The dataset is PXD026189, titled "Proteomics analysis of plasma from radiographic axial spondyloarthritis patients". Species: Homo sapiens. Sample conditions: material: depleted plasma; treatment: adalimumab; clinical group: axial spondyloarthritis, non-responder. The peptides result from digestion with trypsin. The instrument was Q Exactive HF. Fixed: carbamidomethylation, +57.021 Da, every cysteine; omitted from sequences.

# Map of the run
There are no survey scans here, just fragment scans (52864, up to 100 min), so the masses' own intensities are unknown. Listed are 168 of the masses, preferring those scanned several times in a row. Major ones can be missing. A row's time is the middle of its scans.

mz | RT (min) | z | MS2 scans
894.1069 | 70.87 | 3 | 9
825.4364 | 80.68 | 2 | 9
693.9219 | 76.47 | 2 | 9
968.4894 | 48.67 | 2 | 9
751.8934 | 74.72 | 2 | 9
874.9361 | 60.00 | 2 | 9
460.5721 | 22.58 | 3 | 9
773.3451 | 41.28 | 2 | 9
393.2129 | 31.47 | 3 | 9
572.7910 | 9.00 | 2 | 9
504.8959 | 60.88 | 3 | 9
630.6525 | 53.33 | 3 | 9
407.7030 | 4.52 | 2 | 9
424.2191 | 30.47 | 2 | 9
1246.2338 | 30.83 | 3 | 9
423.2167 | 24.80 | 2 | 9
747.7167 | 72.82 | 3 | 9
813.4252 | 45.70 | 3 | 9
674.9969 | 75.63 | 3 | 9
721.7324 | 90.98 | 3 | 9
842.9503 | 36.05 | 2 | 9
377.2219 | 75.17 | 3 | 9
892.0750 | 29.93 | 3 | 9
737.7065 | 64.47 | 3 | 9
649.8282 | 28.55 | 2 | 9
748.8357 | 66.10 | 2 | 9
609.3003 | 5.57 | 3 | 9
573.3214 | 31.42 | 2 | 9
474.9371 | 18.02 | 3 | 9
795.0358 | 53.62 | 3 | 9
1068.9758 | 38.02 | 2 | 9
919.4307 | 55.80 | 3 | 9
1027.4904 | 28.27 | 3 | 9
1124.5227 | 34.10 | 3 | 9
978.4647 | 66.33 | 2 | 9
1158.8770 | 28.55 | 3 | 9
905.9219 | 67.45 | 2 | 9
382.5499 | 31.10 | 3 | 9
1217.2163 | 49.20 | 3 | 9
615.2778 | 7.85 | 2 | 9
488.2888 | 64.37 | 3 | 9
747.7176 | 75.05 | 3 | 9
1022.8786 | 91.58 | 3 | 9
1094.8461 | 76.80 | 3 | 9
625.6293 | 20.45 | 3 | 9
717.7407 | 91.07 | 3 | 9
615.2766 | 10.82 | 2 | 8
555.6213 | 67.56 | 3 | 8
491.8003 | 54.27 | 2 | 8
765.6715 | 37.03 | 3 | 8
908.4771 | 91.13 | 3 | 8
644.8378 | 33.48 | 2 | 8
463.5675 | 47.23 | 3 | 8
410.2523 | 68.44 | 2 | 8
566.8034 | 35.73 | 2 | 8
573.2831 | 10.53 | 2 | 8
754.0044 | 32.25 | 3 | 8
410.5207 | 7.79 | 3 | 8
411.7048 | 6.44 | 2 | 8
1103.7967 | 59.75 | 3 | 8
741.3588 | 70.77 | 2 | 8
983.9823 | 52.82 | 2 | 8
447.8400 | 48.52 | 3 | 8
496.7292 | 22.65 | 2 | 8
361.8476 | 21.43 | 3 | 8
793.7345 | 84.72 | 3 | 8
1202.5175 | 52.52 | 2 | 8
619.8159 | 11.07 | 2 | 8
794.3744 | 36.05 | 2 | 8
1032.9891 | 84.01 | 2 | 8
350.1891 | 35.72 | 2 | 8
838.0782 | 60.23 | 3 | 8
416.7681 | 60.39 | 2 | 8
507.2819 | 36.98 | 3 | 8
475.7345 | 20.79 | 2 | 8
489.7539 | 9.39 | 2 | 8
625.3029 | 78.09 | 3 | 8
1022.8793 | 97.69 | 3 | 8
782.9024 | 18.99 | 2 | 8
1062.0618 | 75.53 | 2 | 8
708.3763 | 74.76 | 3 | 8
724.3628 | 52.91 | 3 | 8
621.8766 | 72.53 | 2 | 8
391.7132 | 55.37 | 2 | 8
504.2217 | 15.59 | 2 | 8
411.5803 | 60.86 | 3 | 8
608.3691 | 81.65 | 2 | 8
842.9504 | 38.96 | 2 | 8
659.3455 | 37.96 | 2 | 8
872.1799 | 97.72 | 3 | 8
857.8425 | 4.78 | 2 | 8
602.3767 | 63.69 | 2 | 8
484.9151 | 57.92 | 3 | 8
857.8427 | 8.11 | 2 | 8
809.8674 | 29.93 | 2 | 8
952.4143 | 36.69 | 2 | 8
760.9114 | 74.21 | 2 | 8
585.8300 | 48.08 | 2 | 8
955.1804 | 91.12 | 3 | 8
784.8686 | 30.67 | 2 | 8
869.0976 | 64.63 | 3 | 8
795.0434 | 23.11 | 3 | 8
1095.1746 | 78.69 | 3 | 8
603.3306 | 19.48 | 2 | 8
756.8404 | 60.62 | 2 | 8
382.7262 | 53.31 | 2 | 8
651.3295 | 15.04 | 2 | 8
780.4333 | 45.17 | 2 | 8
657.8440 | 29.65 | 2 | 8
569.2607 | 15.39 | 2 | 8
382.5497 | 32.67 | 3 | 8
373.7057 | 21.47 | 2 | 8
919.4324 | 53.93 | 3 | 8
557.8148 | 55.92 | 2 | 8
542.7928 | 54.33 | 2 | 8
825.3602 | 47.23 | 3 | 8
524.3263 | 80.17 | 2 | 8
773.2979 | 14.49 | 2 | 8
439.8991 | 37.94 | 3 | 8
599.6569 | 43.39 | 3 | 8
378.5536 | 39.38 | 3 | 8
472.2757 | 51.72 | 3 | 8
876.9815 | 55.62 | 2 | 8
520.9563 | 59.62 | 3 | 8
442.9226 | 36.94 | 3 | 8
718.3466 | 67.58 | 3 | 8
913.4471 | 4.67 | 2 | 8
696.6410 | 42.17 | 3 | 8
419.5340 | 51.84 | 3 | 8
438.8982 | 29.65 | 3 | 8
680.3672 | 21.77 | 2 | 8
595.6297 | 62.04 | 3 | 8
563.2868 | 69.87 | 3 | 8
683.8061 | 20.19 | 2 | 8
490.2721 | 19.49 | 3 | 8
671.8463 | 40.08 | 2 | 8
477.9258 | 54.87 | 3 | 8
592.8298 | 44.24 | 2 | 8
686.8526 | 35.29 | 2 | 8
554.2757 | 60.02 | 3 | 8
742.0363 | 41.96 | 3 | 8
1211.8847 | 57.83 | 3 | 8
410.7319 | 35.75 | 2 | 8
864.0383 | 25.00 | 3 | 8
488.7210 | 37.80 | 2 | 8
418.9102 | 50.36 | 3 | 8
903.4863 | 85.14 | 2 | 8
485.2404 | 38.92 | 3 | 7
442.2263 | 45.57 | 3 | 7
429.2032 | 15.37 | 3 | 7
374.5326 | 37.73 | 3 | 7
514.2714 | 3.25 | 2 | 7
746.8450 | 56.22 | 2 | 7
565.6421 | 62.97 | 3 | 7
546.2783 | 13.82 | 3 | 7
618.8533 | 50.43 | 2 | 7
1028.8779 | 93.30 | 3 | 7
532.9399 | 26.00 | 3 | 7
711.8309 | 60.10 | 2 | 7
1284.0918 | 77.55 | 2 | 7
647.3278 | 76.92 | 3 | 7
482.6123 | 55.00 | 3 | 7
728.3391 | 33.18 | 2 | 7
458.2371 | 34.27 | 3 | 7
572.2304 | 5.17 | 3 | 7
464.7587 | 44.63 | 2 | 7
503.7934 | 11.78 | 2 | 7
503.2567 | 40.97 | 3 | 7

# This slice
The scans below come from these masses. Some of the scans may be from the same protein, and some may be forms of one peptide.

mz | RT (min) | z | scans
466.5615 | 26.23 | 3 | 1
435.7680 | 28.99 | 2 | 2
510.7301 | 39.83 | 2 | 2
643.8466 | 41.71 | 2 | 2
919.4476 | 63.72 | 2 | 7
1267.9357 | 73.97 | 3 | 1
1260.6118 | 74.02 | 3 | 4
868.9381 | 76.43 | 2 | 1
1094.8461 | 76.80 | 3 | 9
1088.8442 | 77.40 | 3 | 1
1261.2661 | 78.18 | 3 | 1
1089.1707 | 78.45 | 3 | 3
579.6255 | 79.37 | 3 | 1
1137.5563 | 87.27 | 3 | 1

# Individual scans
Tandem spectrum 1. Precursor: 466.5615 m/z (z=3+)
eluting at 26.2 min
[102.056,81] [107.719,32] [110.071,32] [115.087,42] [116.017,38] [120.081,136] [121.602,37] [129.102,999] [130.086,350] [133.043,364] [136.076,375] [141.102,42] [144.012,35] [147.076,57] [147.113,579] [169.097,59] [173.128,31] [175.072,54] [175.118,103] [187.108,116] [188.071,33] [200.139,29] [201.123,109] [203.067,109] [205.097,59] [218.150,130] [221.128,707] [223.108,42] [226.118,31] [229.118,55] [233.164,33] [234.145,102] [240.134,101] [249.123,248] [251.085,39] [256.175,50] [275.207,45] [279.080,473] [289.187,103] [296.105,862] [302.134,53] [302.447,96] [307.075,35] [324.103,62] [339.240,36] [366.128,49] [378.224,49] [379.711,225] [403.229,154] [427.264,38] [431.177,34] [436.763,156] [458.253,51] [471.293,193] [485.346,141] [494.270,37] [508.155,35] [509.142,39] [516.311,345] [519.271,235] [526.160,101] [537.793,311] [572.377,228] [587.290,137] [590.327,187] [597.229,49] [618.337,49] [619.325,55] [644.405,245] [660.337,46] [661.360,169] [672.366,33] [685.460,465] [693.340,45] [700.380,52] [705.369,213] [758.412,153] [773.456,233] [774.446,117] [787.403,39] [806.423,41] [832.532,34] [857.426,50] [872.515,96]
Ion assignments:
m/z 147.11: y1
m/z 218.15: y2
m/z 289.19: y3
m/z 403.23: y4
m/z 516.31: y5
m/z 644.41: y6
m/z 773.46: y7
m/z 872.52: y8
m/z 436.76: y8 2+
m/z 494.27: y9 2+
m/z 537.79: y10 2+
m/z 619.33: y11 2+
m/z 324.10: b2
m/z 526.16: b4
m/z 129.10: y1-H2O
m/z 130.09: y1-NH3
m/z 200.14: y2-H2O
m/z 201.12: y2-NH3
m/z 378.22: y7-H2O 2+
m/z 508.16: b4-H2O
m/z 133.04: a1
m/z 296.11: a2
m/z 302.13: internal SDV
m/z 366.13: internal YSD
m/z 427.26: internal KLNA
m/z 431.18: internal SDVE
m/z 102.06: imm E
m/z 136.08: imm Y
Possible identities: {"CYSDVEKLNAAK": "99%"}

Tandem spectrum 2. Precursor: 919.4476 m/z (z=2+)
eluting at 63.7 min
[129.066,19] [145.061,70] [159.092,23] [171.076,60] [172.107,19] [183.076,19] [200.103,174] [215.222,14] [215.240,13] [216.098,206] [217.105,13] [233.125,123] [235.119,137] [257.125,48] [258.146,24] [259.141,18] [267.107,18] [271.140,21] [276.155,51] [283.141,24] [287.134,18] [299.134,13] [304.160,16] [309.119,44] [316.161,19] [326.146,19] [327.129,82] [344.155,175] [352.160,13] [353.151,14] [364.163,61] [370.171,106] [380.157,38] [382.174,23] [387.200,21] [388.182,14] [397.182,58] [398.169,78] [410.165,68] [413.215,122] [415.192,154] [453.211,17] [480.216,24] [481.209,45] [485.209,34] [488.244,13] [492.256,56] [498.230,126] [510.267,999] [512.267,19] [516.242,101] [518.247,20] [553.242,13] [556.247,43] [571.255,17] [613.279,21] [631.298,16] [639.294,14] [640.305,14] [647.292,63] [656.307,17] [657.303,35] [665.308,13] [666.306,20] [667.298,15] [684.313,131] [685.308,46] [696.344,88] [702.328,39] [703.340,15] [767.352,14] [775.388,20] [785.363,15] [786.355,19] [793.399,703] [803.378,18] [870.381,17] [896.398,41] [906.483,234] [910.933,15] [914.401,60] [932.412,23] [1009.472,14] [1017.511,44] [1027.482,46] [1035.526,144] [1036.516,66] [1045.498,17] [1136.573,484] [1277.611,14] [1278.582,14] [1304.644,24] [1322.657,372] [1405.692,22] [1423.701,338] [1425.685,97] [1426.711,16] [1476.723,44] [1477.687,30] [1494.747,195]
Ion assignments:
m/z 276.16: y2
m/z 413.22: y3
m/z 510.27: y4
m/z 696.34: y5
m/z 793.40: y6
m/z 906.48: y7
m/z 1035.53: y8
m/z 1136.57: y9
m/z 1322.66: y10
m/z 1423.70: y11
m/z 1494.75: y12
m/z 145.06: b2
m/z 216.10: b3
m/z 344.16: b4
m/z 415.19: b5
m/z 516.24: b6
m/z 702.33: b7
m/z 932.41: b9
m/z 1045.50: b10
m/z 1425.69: b13
m/z 258.15: y2-H2O
m/z 492.26: y4-H2O
m/z 775.39: y6-H2O
m/z 1017.51: y8-H2O
m/z 1304.64: y10-H2O
m/z 1405.69: y11-H2O
m/z 1476.72: y12-H2O
m/z 326.15: b4-H2O
m/z 327.13: b4-NH3
m/z 397.18: b5-H2O
m/z 398.17: b5-NH3
m/z 498.23: b6-H2O
m/z 684.31: b7-H2O
m/z 785.36: b8-H2O
m/z 914.40: b9-H2O
m/z 1027.48: b10-H2O
m/z 316.16: a4
m/z 387.20: a5
m/z 488.24: a6
m/z 910.93: precursor-NH3 2+
m/z 129.07: internal GA
m/z 172.11: internal AQ-CO
m/z 200.10: internal AQ
m/z 235.12: internal PH
m/z 257.13: internal GAQ
m/z 267.11: internal HE
m/z 271.14: internal AQA
m/z 364.16: internal PHE
m/z 647.29: internal PWPHE
m/z 159.09: imm W
Possible identities: {"SGAQATWTELPWPHEK": "99%"}

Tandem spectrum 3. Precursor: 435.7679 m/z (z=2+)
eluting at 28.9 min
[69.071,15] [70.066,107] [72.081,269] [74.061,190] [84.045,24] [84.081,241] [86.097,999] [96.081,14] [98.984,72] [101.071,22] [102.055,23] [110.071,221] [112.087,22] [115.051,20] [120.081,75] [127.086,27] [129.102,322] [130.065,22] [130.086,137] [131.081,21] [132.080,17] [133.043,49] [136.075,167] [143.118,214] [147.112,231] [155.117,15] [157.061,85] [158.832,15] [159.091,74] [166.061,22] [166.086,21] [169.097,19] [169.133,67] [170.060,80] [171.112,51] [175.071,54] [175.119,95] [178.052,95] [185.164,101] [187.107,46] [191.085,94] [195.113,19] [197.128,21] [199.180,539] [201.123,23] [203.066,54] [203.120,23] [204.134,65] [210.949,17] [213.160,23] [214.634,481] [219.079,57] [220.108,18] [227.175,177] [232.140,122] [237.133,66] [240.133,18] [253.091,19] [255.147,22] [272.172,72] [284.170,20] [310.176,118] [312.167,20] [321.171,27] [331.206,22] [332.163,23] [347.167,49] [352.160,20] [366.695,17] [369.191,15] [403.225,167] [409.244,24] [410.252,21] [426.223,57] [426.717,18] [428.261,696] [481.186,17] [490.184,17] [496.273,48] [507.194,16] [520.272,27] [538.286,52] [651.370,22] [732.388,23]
Ion assignments: nothing assigned
Possible identities: unassigned

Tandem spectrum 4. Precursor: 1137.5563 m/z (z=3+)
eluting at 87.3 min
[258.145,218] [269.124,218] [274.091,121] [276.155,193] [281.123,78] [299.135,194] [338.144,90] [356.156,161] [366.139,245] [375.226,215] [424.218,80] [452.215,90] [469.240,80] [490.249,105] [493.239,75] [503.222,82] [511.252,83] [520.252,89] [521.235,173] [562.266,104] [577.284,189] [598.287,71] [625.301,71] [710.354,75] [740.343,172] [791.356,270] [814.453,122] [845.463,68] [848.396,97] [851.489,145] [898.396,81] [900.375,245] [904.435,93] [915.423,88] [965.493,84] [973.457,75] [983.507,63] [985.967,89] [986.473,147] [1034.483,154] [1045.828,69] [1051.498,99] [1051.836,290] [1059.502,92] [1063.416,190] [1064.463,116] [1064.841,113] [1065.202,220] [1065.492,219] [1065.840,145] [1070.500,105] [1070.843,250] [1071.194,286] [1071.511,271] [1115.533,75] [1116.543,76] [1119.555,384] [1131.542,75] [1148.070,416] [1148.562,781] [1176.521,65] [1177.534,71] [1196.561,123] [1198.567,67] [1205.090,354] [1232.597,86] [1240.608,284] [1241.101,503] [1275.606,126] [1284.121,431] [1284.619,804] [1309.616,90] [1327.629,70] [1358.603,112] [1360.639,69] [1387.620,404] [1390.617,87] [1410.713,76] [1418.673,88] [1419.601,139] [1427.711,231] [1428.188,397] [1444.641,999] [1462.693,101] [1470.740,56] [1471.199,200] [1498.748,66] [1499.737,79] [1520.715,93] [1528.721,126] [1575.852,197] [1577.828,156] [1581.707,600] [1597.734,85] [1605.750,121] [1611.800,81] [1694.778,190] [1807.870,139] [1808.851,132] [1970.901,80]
Ion assignments:
m/z 276.16: y2
m/z 375.23: y3
m/z 490.25: y4
m/z 577.28: y5
m/z 740.34: y6
m/z 900.38: y7
m/z 1176.52: y9
m/z 1387.62: y11
m/z 1444.64: y12
m/z 1581.71: y13
m/z 791.36: y13 2+
m/z 1694.78: y14
m/z 1807.87: y15
m/z 904.44: y15 2+
m/z 1970.90: y16
m/z 985.97: y16 2+
m/z 1119.56: y19 2+
m/z 1148.07: y20 2+
m/z 1205.09: y21 2+
m/z 1240.61: y22 2+
m/z 1284.12: y23 2+
m/z 1065.84: y29 3+
m/z 1327.63: b14
m/z 258.15: y2-H2O
m/z 1196.56: y21-NH3 2+
m/z 1275.61: y23-NH3 2+
m/z 1309.62: b14-H2O
m/z 1131.54: precursor-H2O 3+
m/z 269.12: internal GPN
m/z 281.12: internal PNS-H2O
m/z 299.14: internal PNS
m/z 356.16: internal GPNS
m/z 986.47: y16 2+ iso1
m/z 1148.56: y20 2+ iso1
m/z 1177.53: y9 iso1
m/z 1241.10: y22 2+ iso1
m/z 1284.62: y23 2+ iso1
Possible identities: {"KSLGPNSCSANGPGLYLIHGPNLYCYSDVEK": "90%"}

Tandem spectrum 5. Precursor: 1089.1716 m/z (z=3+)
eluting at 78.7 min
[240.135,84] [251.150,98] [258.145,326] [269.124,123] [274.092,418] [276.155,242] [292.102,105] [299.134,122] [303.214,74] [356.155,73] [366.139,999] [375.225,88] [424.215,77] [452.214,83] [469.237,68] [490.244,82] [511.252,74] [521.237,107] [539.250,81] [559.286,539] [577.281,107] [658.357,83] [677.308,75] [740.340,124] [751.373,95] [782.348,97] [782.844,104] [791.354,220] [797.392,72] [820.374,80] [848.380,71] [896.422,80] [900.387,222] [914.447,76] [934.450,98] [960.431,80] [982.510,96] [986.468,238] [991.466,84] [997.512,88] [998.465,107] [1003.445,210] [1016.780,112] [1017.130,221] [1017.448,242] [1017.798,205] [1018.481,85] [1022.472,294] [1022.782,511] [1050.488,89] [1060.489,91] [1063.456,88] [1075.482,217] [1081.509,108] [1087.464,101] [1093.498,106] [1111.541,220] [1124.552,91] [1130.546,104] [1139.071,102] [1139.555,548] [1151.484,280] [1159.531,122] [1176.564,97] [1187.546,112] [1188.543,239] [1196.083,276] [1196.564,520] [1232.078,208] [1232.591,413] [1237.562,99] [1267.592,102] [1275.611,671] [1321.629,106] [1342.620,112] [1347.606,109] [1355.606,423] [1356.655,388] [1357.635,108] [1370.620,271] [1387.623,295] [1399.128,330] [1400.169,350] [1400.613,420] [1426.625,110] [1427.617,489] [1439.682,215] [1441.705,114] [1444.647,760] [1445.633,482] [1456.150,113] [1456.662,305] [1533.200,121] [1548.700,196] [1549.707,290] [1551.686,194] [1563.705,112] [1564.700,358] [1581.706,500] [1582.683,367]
Ion assignments: nothing assigned
Possible identities: unknown

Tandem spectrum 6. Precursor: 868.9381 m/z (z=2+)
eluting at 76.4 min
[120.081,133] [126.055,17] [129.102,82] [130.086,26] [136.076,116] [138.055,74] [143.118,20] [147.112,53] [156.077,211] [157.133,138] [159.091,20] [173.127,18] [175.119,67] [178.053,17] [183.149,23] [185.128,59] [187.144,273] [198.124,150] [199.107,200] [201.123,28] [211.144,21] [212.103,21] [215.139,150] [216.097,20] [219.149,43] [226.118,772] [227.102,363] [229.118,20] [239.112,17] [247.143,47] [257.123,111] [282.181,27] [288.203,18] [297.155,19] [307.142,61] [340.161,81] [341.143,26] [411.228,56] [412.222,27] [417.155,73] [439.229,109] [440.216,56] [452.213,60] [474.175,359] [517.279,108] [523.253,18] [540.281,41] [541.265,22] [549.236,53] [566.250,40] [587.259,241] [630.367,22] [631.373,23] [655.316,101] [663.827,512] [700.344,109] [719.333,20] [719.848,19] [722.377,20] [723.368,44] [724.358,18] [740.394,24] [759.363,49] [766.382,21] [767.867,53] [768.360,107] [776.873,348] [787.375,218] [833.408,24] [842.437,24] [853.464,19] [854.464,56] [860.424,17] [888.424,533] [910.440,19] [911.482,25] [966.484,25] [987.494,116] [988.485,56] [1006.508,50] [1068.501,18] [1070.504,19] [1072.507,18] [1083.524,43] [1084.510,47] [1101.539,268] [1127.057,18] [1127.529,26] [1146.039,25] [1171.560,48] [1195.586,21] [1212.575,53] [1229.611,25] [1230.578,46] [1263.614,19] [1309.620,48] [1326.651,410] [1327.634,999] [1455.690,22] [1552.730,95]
Ion assignments:
m/z 156.08: y1
m/z 257.12: y2
m/z 417.16: y3
m/z 474.18: y4
m/z 587.26: y5
m/z 700.34: y6
m/z 787.38: y7
m/z 888.42: y8
m/z 987.49: y9
m/z 1101.54: y10
m/z 1326.65: y12
m/z 663.83: y12 2+
m/z 1455.69: y13
m/z 1552.73: y14
m/z 776.87: y14 2+
m/z 833.41: y15 2+
m/z 185.13: b2
m/z 282.18: b3
m/z 411.23: b4
m/z 239.11: y2-H2O
m/z 1083.52: y10-H2O
m/z 1084.51: y10-NH3
m/z 1212.58: y11-NH3
m/z 1309.62: y12-NH3
m/z 655.32: y12-NH3 2+
m/z 719.33: y13-H2O 2+
m/z 767.87: y14-H2O 2+
m/z 768.36: y14-NH3 2+
m/z 157.13: a2
m/z 860.42: precursor-NH3 2+
m/z 173.13: internal VT-CO
m/z 183.15: internal LP-CO
m/z 198.12: internal PQ-CO
m/z 199.11: internal PQ(+0.98)-CO
m/z 201.12: internal VT
m/z 211.14: internal LP
m/z 226.12: internal PQ
m/z 227.10: internal PQ(+0.98)
m/z 340.16: internal PQN
m/z 439.23: internal PQNV
m/z 452.21: internal PQ(+0.98)PQ
m/z 540.28: internal PQNVT
Possible identities: {"ALPQ(+0.98)PQNVTSLLGCTH": "98%"}

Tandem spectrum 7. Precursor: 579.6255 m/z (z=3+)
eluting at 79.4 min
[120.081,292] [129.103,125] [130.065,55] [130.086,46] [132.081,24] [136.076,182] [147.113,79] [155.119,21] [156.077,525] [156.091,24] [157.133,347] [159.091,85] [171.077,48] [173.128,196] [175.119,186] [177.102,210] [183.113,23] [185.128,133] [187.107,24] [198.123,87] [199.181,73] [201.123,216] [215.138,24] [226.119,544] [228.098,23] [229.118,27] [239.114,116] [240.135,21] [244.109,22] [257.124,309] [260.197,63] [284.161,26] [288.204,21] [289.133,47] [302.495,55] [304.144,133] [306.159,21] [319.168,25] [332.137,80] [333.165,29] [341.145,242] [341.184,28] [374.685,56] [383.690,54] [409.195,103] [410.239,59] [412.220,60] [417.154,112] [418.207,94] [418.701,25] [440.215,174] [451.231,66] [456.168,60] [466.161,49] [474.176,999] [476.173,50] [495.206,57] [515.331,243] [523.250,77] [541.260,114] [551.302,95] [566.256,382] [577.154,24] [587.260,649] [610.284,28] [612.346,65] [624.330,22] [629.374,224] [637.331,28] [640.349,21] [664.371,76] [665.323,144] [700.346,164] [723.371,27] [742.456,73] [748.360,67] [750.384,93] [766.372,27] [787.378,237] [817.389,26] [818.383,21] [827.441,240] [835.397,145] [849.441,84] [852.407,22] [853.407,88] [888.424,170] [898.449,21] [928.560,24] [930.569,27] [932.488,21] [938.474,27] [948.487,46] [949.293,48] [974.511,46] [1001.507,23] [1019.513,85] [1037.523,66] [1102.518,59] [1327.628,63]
Same neutral mass as scan 6, at another charge, but 3 min later. A modification may sit on another residue here, which would move the fragments between the two sites. Shared peaks include that scan's y1, y2, y3, y4, y5, y6, y7 and y8.
Ion assignments:
m/z 156.08: y1
m/z 257.12: y2
m/z 417.15: y3
m/z 474.18: y4
m/z 587.26: y5
m/z 700.35: y6
m/z 787.38: y7
m/z 888.42: y8
m/z 1102.52: y10
m/z 1327.63: y12
m/z 185.13: b2
m/z 410.24: b4
m/z 750.38: b7
m/z 849.44: b8
m/z 1037.52: b10
m/z 239.11: y2-H2O
m/z 456.17: y4-H2O
m/z 932.49: b9-H2O
m/z 1019.51: b10-H2O
m/z 157.13: a2
m/z 341.15: internal PQN(+0.98)
m/z 440.22: internal PQN(+0.98)V
m/z 451.23: internal PQPQ
m/z 541.26: internal PQN(+0.98)VT
m/z 566.26: internal PQPQN(+0.98)
m/z 665.32: internal PQPQN(+0.98)V
Possible identities: {"ALPQPQN(+0.98)VTSLLGCTH": "90%", "ALPQPQ(+0.98)NVTSLLGCTH": "10%"}
The peaks do not settle the modification site.

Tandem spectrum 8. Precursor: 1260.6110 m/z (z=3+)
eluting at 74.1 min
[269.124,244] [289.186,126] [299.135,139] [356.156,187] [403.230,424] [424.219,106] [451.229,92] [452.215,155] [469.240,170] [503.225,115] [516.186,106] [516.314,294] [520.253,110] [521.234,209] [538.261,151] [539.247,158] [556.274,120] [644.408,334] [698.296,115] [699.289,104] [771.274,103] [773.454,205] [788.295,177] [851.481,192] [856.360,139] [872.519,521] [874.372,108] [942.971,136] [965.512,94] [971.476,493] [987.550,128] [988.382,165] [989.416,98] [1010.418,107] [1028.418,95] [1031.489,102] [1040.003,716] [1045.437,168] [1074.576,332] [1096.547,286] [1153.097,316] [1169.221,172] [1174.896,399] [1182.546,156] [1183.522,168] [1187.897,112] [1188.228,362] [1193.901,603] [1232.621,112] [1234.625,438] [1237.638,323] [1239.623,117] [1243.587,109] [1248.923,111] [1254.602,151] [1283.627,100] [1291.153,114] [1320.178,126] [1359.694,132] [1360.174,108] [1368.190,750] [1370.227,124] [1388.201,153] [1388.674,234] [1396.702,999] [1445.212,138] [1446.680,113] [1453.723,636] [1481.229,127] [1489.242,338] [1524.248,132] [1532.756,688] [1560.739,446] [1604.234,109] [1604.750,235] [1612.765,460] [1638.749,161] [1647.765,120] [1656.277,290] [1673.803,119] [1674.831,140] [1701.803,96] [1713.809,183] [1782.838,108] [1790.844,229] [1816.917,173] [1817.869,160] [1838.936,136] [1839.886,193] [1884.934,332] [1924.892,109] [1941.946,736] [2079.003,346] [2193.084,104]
Compared with scan 1, the neutral mass is about 2382.15 Da heavier. Recurring here: scan 1's y3, y4, y5, y6, y7 and y8.
Ion assignments:
m/z 289.19: y3
m/z 403.23: y4
m/z 516.31: y5
m/z 644.41: y6
m/z 773.45: y7
m/z 872.52: y8
m/z 987.55: y9
m/z 1074.58: y10
m/z 1237.64: y11
m/z 1560.74: y13
m/z 1673.80: y14
m/z 1884.93: y16
m/z 942.97: y16 2+
m/z 1941.95: y17
m/z 971.48: y17 2+
m/z 2079.00: y18
m/z 1040.00: y18 2+
m/z 1096.55: y19 2+
m/z 1153.10: y20 2+
m/z 1234.63: y21 2+
m/z 1291.15: y22 2+
m/z 1368.19: y24 2+
m/z 1396.70: y25 2+
m/z 1453.72: y26 2+
m/z 1489.24: y27 2+
m/z 1532.76: y28 2+
m/z 1612.77: y29 2+
m/z 1656.28: y30 2+
m/z 1174.90: y32 3+
m/z 1193.90: y33 3+
m/z 469.24: b5
m/z 556.27: b6
m/z 874.37: b9
m/z 1045.44: b11
m/z 1701.80: b17
m/z 1924.89: y17-NH3
m/z 1031.49: y18-NH3 2+
m/z 1359.69: y24-NH3 2+
m/z 1388.20: y25-NH3 2+
m/z 1445.21: y26-NH3 2+
m/z 1524.25: y28-NH3 2+
m/z 1604.23: y29-NH3 2+
m/z 1647.77: y30-NH3 2+
m/z 451.23: b5-H2O
m/z 452.22: b5-NH3
m/z 538.26: b6-H2O
m/z 539.25: b6-NH3
m/z 698.30: b7-H2O
m/z 699.29: b7-NH3
m/z 856.36: b9-H2O
m/z 1028.42: b11-NH3
m/z 1254.60: precursor-H2O 3+
m/z 269.12: internal GPN
m/z 299.14: internal PNS
m/z 356.16: internal GPNS
Possible identities: {"SLGPNSCSANGPGLYLIHGPNLYCYSDVEKLNAAK": "99%"}

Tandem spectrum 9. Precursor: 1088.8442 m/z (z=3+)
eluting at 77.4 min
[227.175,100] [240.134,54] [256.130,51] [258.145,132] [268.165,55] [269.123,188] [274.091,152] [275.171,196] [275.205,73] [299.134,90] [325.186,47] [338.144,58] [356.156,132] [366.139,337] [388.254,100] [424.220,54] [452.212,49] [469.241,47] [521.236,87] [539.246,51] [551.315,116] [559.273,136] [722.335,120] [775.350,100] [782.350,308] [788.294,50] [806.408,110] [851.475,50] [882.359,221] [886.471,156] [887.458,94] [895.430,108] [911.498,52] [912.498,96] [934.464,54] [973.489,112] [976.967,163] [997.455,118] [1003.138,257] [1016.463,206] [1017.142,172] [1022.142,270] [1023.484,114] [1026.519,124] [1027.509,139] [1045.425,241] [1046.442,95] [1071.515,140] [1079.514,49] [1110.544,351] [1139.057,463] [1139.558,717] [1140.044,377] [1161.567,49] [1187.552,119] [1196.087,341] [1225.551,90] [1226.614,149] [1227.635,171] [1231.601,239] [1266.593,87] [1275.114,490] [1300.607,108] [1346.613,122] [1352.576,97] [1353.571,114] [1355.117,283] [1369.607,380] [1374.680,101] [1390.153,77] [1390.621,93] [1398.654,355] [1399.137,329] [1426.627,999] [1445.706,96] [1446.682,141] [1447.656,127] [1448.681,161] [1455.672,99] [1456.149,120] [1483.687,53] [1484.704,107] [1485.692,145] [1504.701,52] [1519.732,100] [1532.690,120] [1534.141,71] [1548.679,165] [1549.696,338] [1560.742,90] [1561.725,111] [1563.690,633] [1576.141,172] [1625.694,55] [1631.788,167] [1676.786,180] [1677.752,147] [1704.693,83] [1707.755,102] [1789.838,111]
Against scan 8, the neutral mass is about 515.30 Da lighter. Shared peaks include that scan's b5 and b11. Shifted by that mass: scan 8's y10 to 559.27 (y5 here), y11 to 722.34 (y6 here), y16 to 1369.61 (y11 here), y17 to 1426.63 (y12 here), y18 to 1563.69 (y13 here).
Ion assignments:
m/z 559.27: y5
m/z 722.34: y6
m/z 882.36: y7
m/z 1369.61: y11
m/z 1426.63: y12
m/z 1563.69: y13
m/z 782.35: y13 2+
m/z 1676.79: y14
m/z 1789.84: y15
m/z 895.43: y15 2+
m/z 976.97: y16 2+
m/z 1139.06: y20 2+
m/z 1196.09: y21 2+
m/z 1231.60: y22 2+
m/z 1275.11: y23 2+
m/z 1355.12: y24 2+
m/z 1398.65: y25 2+
m/z 1455.67: y26 2+
m/z 1532.69: y28 2+
m/z 1022.14: y28 3+
m/z 258.15: b3
m/z 469.24: b5
m/z 1045.43: b11
m/z 1110.54: b22 2+
m/z 1352.58: y11-NH3
m/z 1187.55: y21-NH3 2+
m/z 1266.59: y23-NH3 2+
m/z 1346.61: y24-NH3 2+
m/z 1390.15: y25-NH3 2+
m/z 1446.68: y26-H2O 2+
m/z 240.13: b3-H2O
m/z 452.21: b5-NH3
m/z 539.25: b6-NH3
m/z 227.18: internal LI
m/z 268.17: internal LGP
m/z 269.12: internal GPN
m/z 299.13: internal PNS
m/z 325.19: internal PNL
m/z 356.16: internal GPNS
m/z 1139.56: y20 2+ iso1
m/z 1353.57: y11-NH3 iso1
Possible identities: {"SLGPNSCSANGPGLYLIHGPNLYCYSDVE(-18.01)K": "60%", "SLGPNSCSANGPGLYLIHGPNLYCYSD(-18.01)VEK": "15%", "SLGPNSCSANGPGLYLIHGPNLYCYS(-18.01)DVEK": "10%"}
The peaks do not settle the modification site.

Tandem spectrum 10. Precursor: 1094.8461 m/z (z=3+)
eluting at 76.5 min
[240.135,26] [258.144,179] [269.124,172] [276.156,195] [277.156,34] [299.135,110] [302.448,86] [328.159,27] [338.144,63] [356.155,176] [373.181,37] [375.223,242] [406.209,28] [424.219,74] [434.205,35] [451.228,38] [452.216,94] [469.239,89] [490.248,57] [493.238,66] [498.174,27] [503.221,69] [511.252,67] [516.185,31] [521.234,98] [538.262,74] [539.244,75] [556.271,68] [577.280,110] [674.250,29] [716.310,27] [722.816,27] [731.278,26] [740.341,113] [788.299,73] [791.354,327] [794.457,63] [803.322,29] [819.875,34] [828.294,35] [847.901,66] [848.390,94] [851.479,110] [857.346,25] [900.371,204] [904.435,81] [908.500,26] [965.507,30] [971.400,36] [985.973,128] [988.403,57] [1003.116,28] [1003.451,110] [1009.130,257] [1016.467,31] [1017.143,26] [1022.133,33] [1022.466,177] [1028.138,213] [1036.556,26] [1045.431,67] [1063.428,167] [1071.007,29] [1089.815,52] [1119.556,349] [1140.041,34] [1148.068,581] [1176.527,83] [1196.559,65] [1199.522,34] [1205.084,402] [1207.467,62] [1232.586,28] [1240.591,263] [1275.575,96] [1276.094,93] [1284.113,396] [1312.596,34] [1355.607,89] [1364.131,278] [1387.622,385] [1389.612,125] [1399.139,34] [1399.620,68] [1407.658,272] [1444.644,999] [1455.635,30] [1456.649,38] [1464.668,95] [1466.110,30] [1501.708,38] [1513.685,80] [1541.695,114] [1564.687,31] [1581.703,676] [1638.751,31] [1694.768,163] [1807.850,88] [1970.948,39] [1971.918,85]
Against scan 4, the neutral mass is about 128.13 Da lighter. Shared peaks include scan 4's y15, y15 2+, y16 2+, y19 2+, y20 2+, y21 2+, y22 2+ and y23 2+. Moved by the same mass: scan 4's b14 to 1199.52 (b13 here).
Ion assignments:
m/z 276.16: y2
m/z 375.22: y3
m/z 490.25: y4
m/z 577.28: y5
m/z 740.34: y6
m/z 900.37: y7
m/z 1063.43: y8
m/z 1176.53: y9
m/z 1387.62: y11
m/z 1444.64: y12
m/z 722.82: y12 2+
m/z 1581.70: y13
m/z 791.35: y13 2+
m/z 1694.77: y14
m/z 847.90: y14 2+
m/z 1807.85: y15
m/z 904.44: y15 2+
m/z 1970.95: y16
m/z 985.97: y16 2+
m/z 1071.01: y18 2+
m/z 1119.56: y19 2+
m/z 1148.07: y20 2+
m/z 1205.08: y21 2+
m/z 1240.59: y22 2+
m/z 1284.11: y23 2+
m/z 1364.13: y24 2+
m/z 1407.66: y25 2+
m/z 1464.67: y26 2+
m/z 1009.13: y27 3+
m/z 1541.70: y28 2+
m/z 1028.14: y28 3+
m/z 258.14: b3
m/z 469.24: b5
m/z 556.27: b6
m/z 716.31: b7
m/z 803.32: b8
m/z 988.40: b10
m/z 1045.43: b11
m/z 1199.52: b13
m/z 1312.60: b14
m/z 1564.69: y13-NH3
m/z 1196.56: y21-NH3 2+
m/z 1355.61: y24-NH3 2+
m/z 1399.14: y25-NH3 2+
m/z 1455.64: y26-H2O 2+
m/z 240.14: b3-H2O
m/z 451.23: b5-H2O
m/z 452.22: b5-NH3
m/z 538.26: b6-H2O
m/z 539.24: b6-NH3
m/z 857.35: b9-NH3
m/z 971.40: b10-NH3
m/z 269.12: internal GPN
m/z 277.16: internal LY
m/z 299.14: internal PNS
m/z 356.16: internal GPNS
Possible identities: {"SLGPNSCSANGPGLYLIHGPNLYCYSDVEK": "99%"}

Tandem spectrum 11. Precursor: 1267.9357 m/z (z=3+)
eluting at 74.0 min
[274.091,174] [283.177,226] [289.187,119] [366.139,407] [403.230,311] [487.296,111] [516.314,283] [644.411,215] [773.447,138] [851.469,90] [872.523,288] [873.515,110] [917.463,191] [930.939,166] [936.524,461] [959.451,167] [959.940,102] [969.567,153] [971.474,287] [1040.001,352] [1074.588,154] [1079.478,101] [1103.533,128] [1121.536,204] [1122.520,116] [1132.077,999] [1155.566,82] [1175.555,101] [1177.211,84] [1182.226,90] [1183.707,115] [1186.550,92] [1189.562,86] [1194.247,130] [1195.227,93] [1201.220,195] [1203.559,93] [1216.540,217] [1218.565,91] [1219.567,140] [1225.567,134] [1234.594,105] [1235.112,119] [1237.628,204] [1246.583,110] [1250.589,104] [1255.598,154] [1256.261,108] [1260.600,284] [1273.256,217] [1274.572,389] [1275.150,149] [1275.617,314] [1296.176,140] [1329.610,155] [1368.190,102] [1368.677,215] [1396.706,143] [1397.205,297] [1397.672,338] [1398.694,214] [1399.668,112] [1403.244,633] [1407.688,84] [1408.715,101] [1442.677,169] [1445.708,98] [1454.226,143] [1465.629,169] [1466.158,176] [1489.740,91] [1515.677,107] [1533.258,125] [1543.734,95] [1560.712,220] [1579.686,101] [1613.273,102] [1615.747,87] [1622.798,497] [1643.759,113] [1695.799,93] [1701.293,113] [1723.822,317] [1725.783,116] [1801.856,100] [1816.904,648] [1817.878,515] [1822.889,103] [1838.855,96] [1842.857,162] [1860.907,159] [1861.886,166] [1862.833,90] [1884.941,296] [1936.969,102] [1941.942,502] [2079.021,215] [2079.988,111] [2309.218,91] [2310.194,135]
Ion assignments: nothing assigned
Possible identities: no confident match

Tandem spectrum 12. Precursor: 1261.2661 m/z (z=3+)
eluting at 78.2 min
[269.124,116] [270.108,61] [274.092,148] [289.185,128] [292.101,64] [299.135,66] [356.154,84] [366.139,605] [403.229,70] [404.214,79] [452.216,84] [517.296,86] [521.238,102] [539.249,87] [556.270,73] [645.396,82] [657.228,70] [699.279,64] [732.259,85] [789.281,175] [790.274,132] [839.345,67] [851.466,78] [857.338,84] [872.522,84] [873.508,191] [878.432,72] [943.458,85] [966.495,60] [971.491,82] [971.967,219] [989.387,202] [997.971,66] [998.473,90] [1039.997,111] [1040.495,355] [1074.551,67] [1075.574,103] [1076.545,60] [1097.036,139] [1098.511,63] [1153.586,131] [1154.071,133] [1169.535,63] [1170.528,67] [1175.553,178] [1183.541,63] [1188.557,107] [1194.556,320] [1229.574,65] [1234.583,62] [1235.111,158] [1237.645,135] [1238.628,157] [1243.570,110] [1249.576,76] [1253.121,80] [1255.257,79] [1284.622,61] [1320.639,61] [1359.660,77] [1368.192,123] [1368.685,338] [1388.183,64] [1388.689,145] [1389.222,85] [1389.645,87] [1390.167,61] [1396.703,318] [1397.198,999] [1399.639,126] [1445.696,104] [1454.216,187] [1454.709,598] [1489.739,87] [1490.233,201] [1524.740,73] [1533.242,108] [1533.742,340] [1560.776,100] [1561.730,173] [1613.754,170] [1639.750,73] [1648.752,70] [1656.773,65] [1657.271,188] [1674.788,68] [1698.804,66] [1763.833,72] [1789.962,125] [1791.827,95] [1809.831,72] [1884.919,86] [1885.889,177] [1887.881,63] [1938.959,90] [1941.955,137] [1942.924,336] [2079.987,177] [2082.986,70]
Against scan 8, this peptide measures about 1.97 Da heavier. Shared peaks include that scan's b6 and y3. Moved by the same mass, divided by the ion's charge: that scan's y26 2+ to 1454.71, y27 2+ to 1490.23, y28 2+ to 1533.74, y29 2+ to 1613.75, y30 2+ to 1657.27.
Ion assignments:
m/z 289.19: y3
m/z 404.21: y4
m/z 517.30: y5
m/z 645.40: y6
m/z 873.51: y8
m/z 1075.57: y10
m/z 1238.63: y11
m/z 1561.73: y13
m/z 1674.79: y14
m/z 1885.89: y16
m/z 943.46: y16 2+
m/z 1942.92: y17
m/z 971.97: y17 2+
m/z 2079.99: y18
m/z 1040.50: y18 2+
m/z 1097.04: y19 2+
m/z 1153.59: y20 2+
m/z 1235.11: y21 2+
m/z 1368.69: y24 2+
m/z 1397.20: y25 2+
m/z 1454.71: y26 2+
m/z 1490.23: y27 2+
m/z 1533.74: y28 2+
m/z 1613.75: y29 2+
m/z 1657.27: y30 2+
m/z 1175.55: y32 3+
m/z 1194.56: y33 3+
m/z 556.27: b6
m/z 989.39: b10
m/z 971.49: y9-NH3
m/z 1656.77: y14-H2O
m/z 1359.66: y24-H2O 2+
m/z 1388.18: y25-H2O 2+
m/z 1388.69: y25-NH3 2+
m/z 1445.70: y26-H2O 2+
m/z 1524.74: y28-H2O 2+
m/z 1648.75: y30-NH3 2+
m/z 452.22: b5-NH3
m/z 539.25: b6-NH3
m/z 699.28: b7-NH3
m/z 857.34: b9-NH3
m/z 1809.83: b34-NH3 2+
m/z 1255.26: precursor-H2O 3+
m/z 269.12: internal GPN
m/z 270.11: internal N(+0.98)GP
m/z 299.14: internal PNS
m/z 356.15: internal GPNS
Possible identities: {"SLGPNSCSAN(+0.98)GPGLYLIHGPNLYCYSDVEKLN(+0.98)AAK": "95%"}

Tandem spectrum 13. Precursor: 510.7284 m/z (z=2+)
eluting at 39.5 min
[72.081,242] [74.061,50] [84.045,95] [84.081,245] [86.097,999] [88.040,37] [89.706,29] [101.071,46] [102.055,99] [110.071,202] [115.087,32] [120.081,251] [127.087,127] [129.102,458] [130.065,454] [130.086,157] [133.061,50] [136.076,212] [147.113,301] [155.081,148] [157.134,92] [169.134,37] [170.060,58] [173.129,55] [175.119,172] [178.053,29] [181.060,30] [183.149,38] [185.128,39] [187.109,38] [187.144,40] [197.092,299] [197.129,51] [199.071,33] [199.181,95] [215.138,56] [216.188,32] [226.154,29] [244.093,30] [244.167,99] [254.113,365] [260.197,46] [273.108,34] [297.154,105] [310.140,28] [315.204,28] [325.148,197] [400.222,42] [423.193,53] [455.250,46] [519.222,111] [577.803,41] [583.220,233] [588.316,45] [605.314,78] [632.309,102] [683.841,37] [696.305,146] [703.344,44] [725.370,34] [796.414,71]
Ion assignments:
m/z 147.11: y1
m/z 423.19: y3
m/z 583.22: y4
m/z 696.31: y5
m/z 197.09: b2
m/z 254.11: b3
m/z 325.15: b4
m/z 129.10: y1-H2O
m/z 130.09: y1-NH3
m/z 519.22: y4-CH4SO
m/z 632.31: y5-CH4SO
m/z 703.34: y6-CH4SO
m/z 297.15: a4
m/z 157.13: internal AL-CO
m/z 185.13: internal AL
m/z 72.08: imm V
m/z 84.05: imm E-H2O
m/z 84.08: imm K-NH3
m/z 86.10: imm L/I
m/z 102.06: imm E
Possible identities: {"VD(-18.01)GALCM(+15.99)EK": "90%"}

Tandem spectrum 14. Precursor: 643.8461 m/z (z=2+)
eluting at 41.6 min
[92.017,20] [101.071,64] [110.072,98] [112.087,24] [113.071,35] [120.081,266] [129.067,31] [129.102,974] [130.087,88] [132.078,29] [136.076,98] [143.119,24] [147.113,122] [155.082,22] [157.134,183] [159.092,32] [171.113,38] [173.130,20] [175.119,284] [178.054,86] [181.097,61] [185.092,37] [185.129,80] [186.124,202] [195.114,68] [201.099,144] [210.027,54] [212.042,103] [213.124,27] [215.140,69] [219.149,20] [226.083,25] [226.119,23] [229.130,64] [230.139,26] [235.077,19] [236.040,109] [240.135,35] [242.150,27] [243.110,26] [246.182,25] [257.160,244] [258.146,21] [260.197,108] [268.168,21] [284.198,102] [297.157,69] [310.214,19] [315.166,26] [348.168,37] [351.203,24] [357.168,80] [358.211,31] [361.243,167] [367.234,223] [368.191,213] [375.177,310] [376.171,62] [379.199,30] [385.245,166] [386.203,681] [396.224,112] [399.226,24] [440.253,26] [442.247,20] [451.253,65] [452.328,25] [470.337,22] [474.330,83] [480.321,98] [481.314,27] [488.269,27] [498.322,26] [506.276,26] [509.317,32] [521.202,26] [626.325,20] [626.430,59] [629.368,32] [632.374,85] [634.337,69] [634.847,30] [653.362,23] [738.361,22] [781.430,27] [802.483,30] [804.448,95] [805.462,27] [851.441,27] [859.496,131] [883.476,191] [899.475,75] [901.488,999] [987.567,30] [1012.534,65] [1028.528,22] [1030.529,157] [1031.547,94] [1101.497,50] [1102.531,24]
Ion assignments:
m/z 147.11: y1
m/z 804.45: y6
m/z 901.49: y7
m/z 451.25: y7 2+
m/z 1030.53: y8
m/z 257.16: b2
m/z 386.20: b3
m/z 129.10: y1-H2O
m/z 130.09: y1-NH3
m/z 1012.53: y8-H2O
m/z 240.14: b2-NH3
m/z 368.19: b3-H2O
m/z 297.16: b5-H2O 2+
m/z 101.07: a1
m/z 358.21: a3
m/z 634.85: precursor-H2O 2+
Possible identities: {"QKEPQQKICK": "80%"}

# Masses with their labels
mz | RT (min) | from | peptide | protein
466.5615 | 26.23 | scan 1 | CYSDVEKLNAAK | HPX
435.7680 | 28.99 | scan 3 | unknown | -
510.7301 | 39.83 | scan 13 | VD(-18.01)GALCM(+15.99)EK | HPX
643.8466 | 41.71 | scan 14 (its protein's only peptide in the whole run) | QKEPQQKICK (uncertain) | TDRD5, if the peptide is right (rests on one peptide)
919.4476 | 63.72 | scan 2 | SGAQATWTELPWPHEK | HPX
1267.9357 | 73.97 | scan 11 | unknown | -
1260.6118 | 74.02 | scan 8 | SLGPNSCSANGPGLYLIHGPNLYCYSDVEKLNAAK | HPX
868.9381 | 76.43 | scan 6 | ALPQ(+0.98)PQNVTSLLGCTH | HPX
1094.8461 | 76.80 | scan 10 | SLGPNSCSANGPGLYLIHGPNLYCYSDVEK | HPX
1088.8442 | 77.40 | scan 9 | SLGPNSCSANGPGLYLIHGPNLYCYSDVE(-18.01)K (site uncertain) | HPX
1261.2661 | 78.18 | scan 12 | SLGPNSCSAN(+0.98)GPGLYLIHGPNLYCYSDVEKLN(+0.98)AAK | HPX
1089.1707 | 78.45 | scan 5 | unknown | -
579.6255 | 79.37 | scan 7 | ALPQPQN(+0.98)VTSLLGCTH (site uncertain) | HPX
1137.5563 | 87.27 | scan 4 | KSLGPNSCSANGPGLYLIHGPNLYCYSDVEK | HPX

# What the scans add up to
- Scans 1, 2, 4, 6, 7, 8, 9, 10, 12 and 13: 7 peptides of Hemopexin (HPX, P02790). These scans cover residues 387-462 of its 462 residues.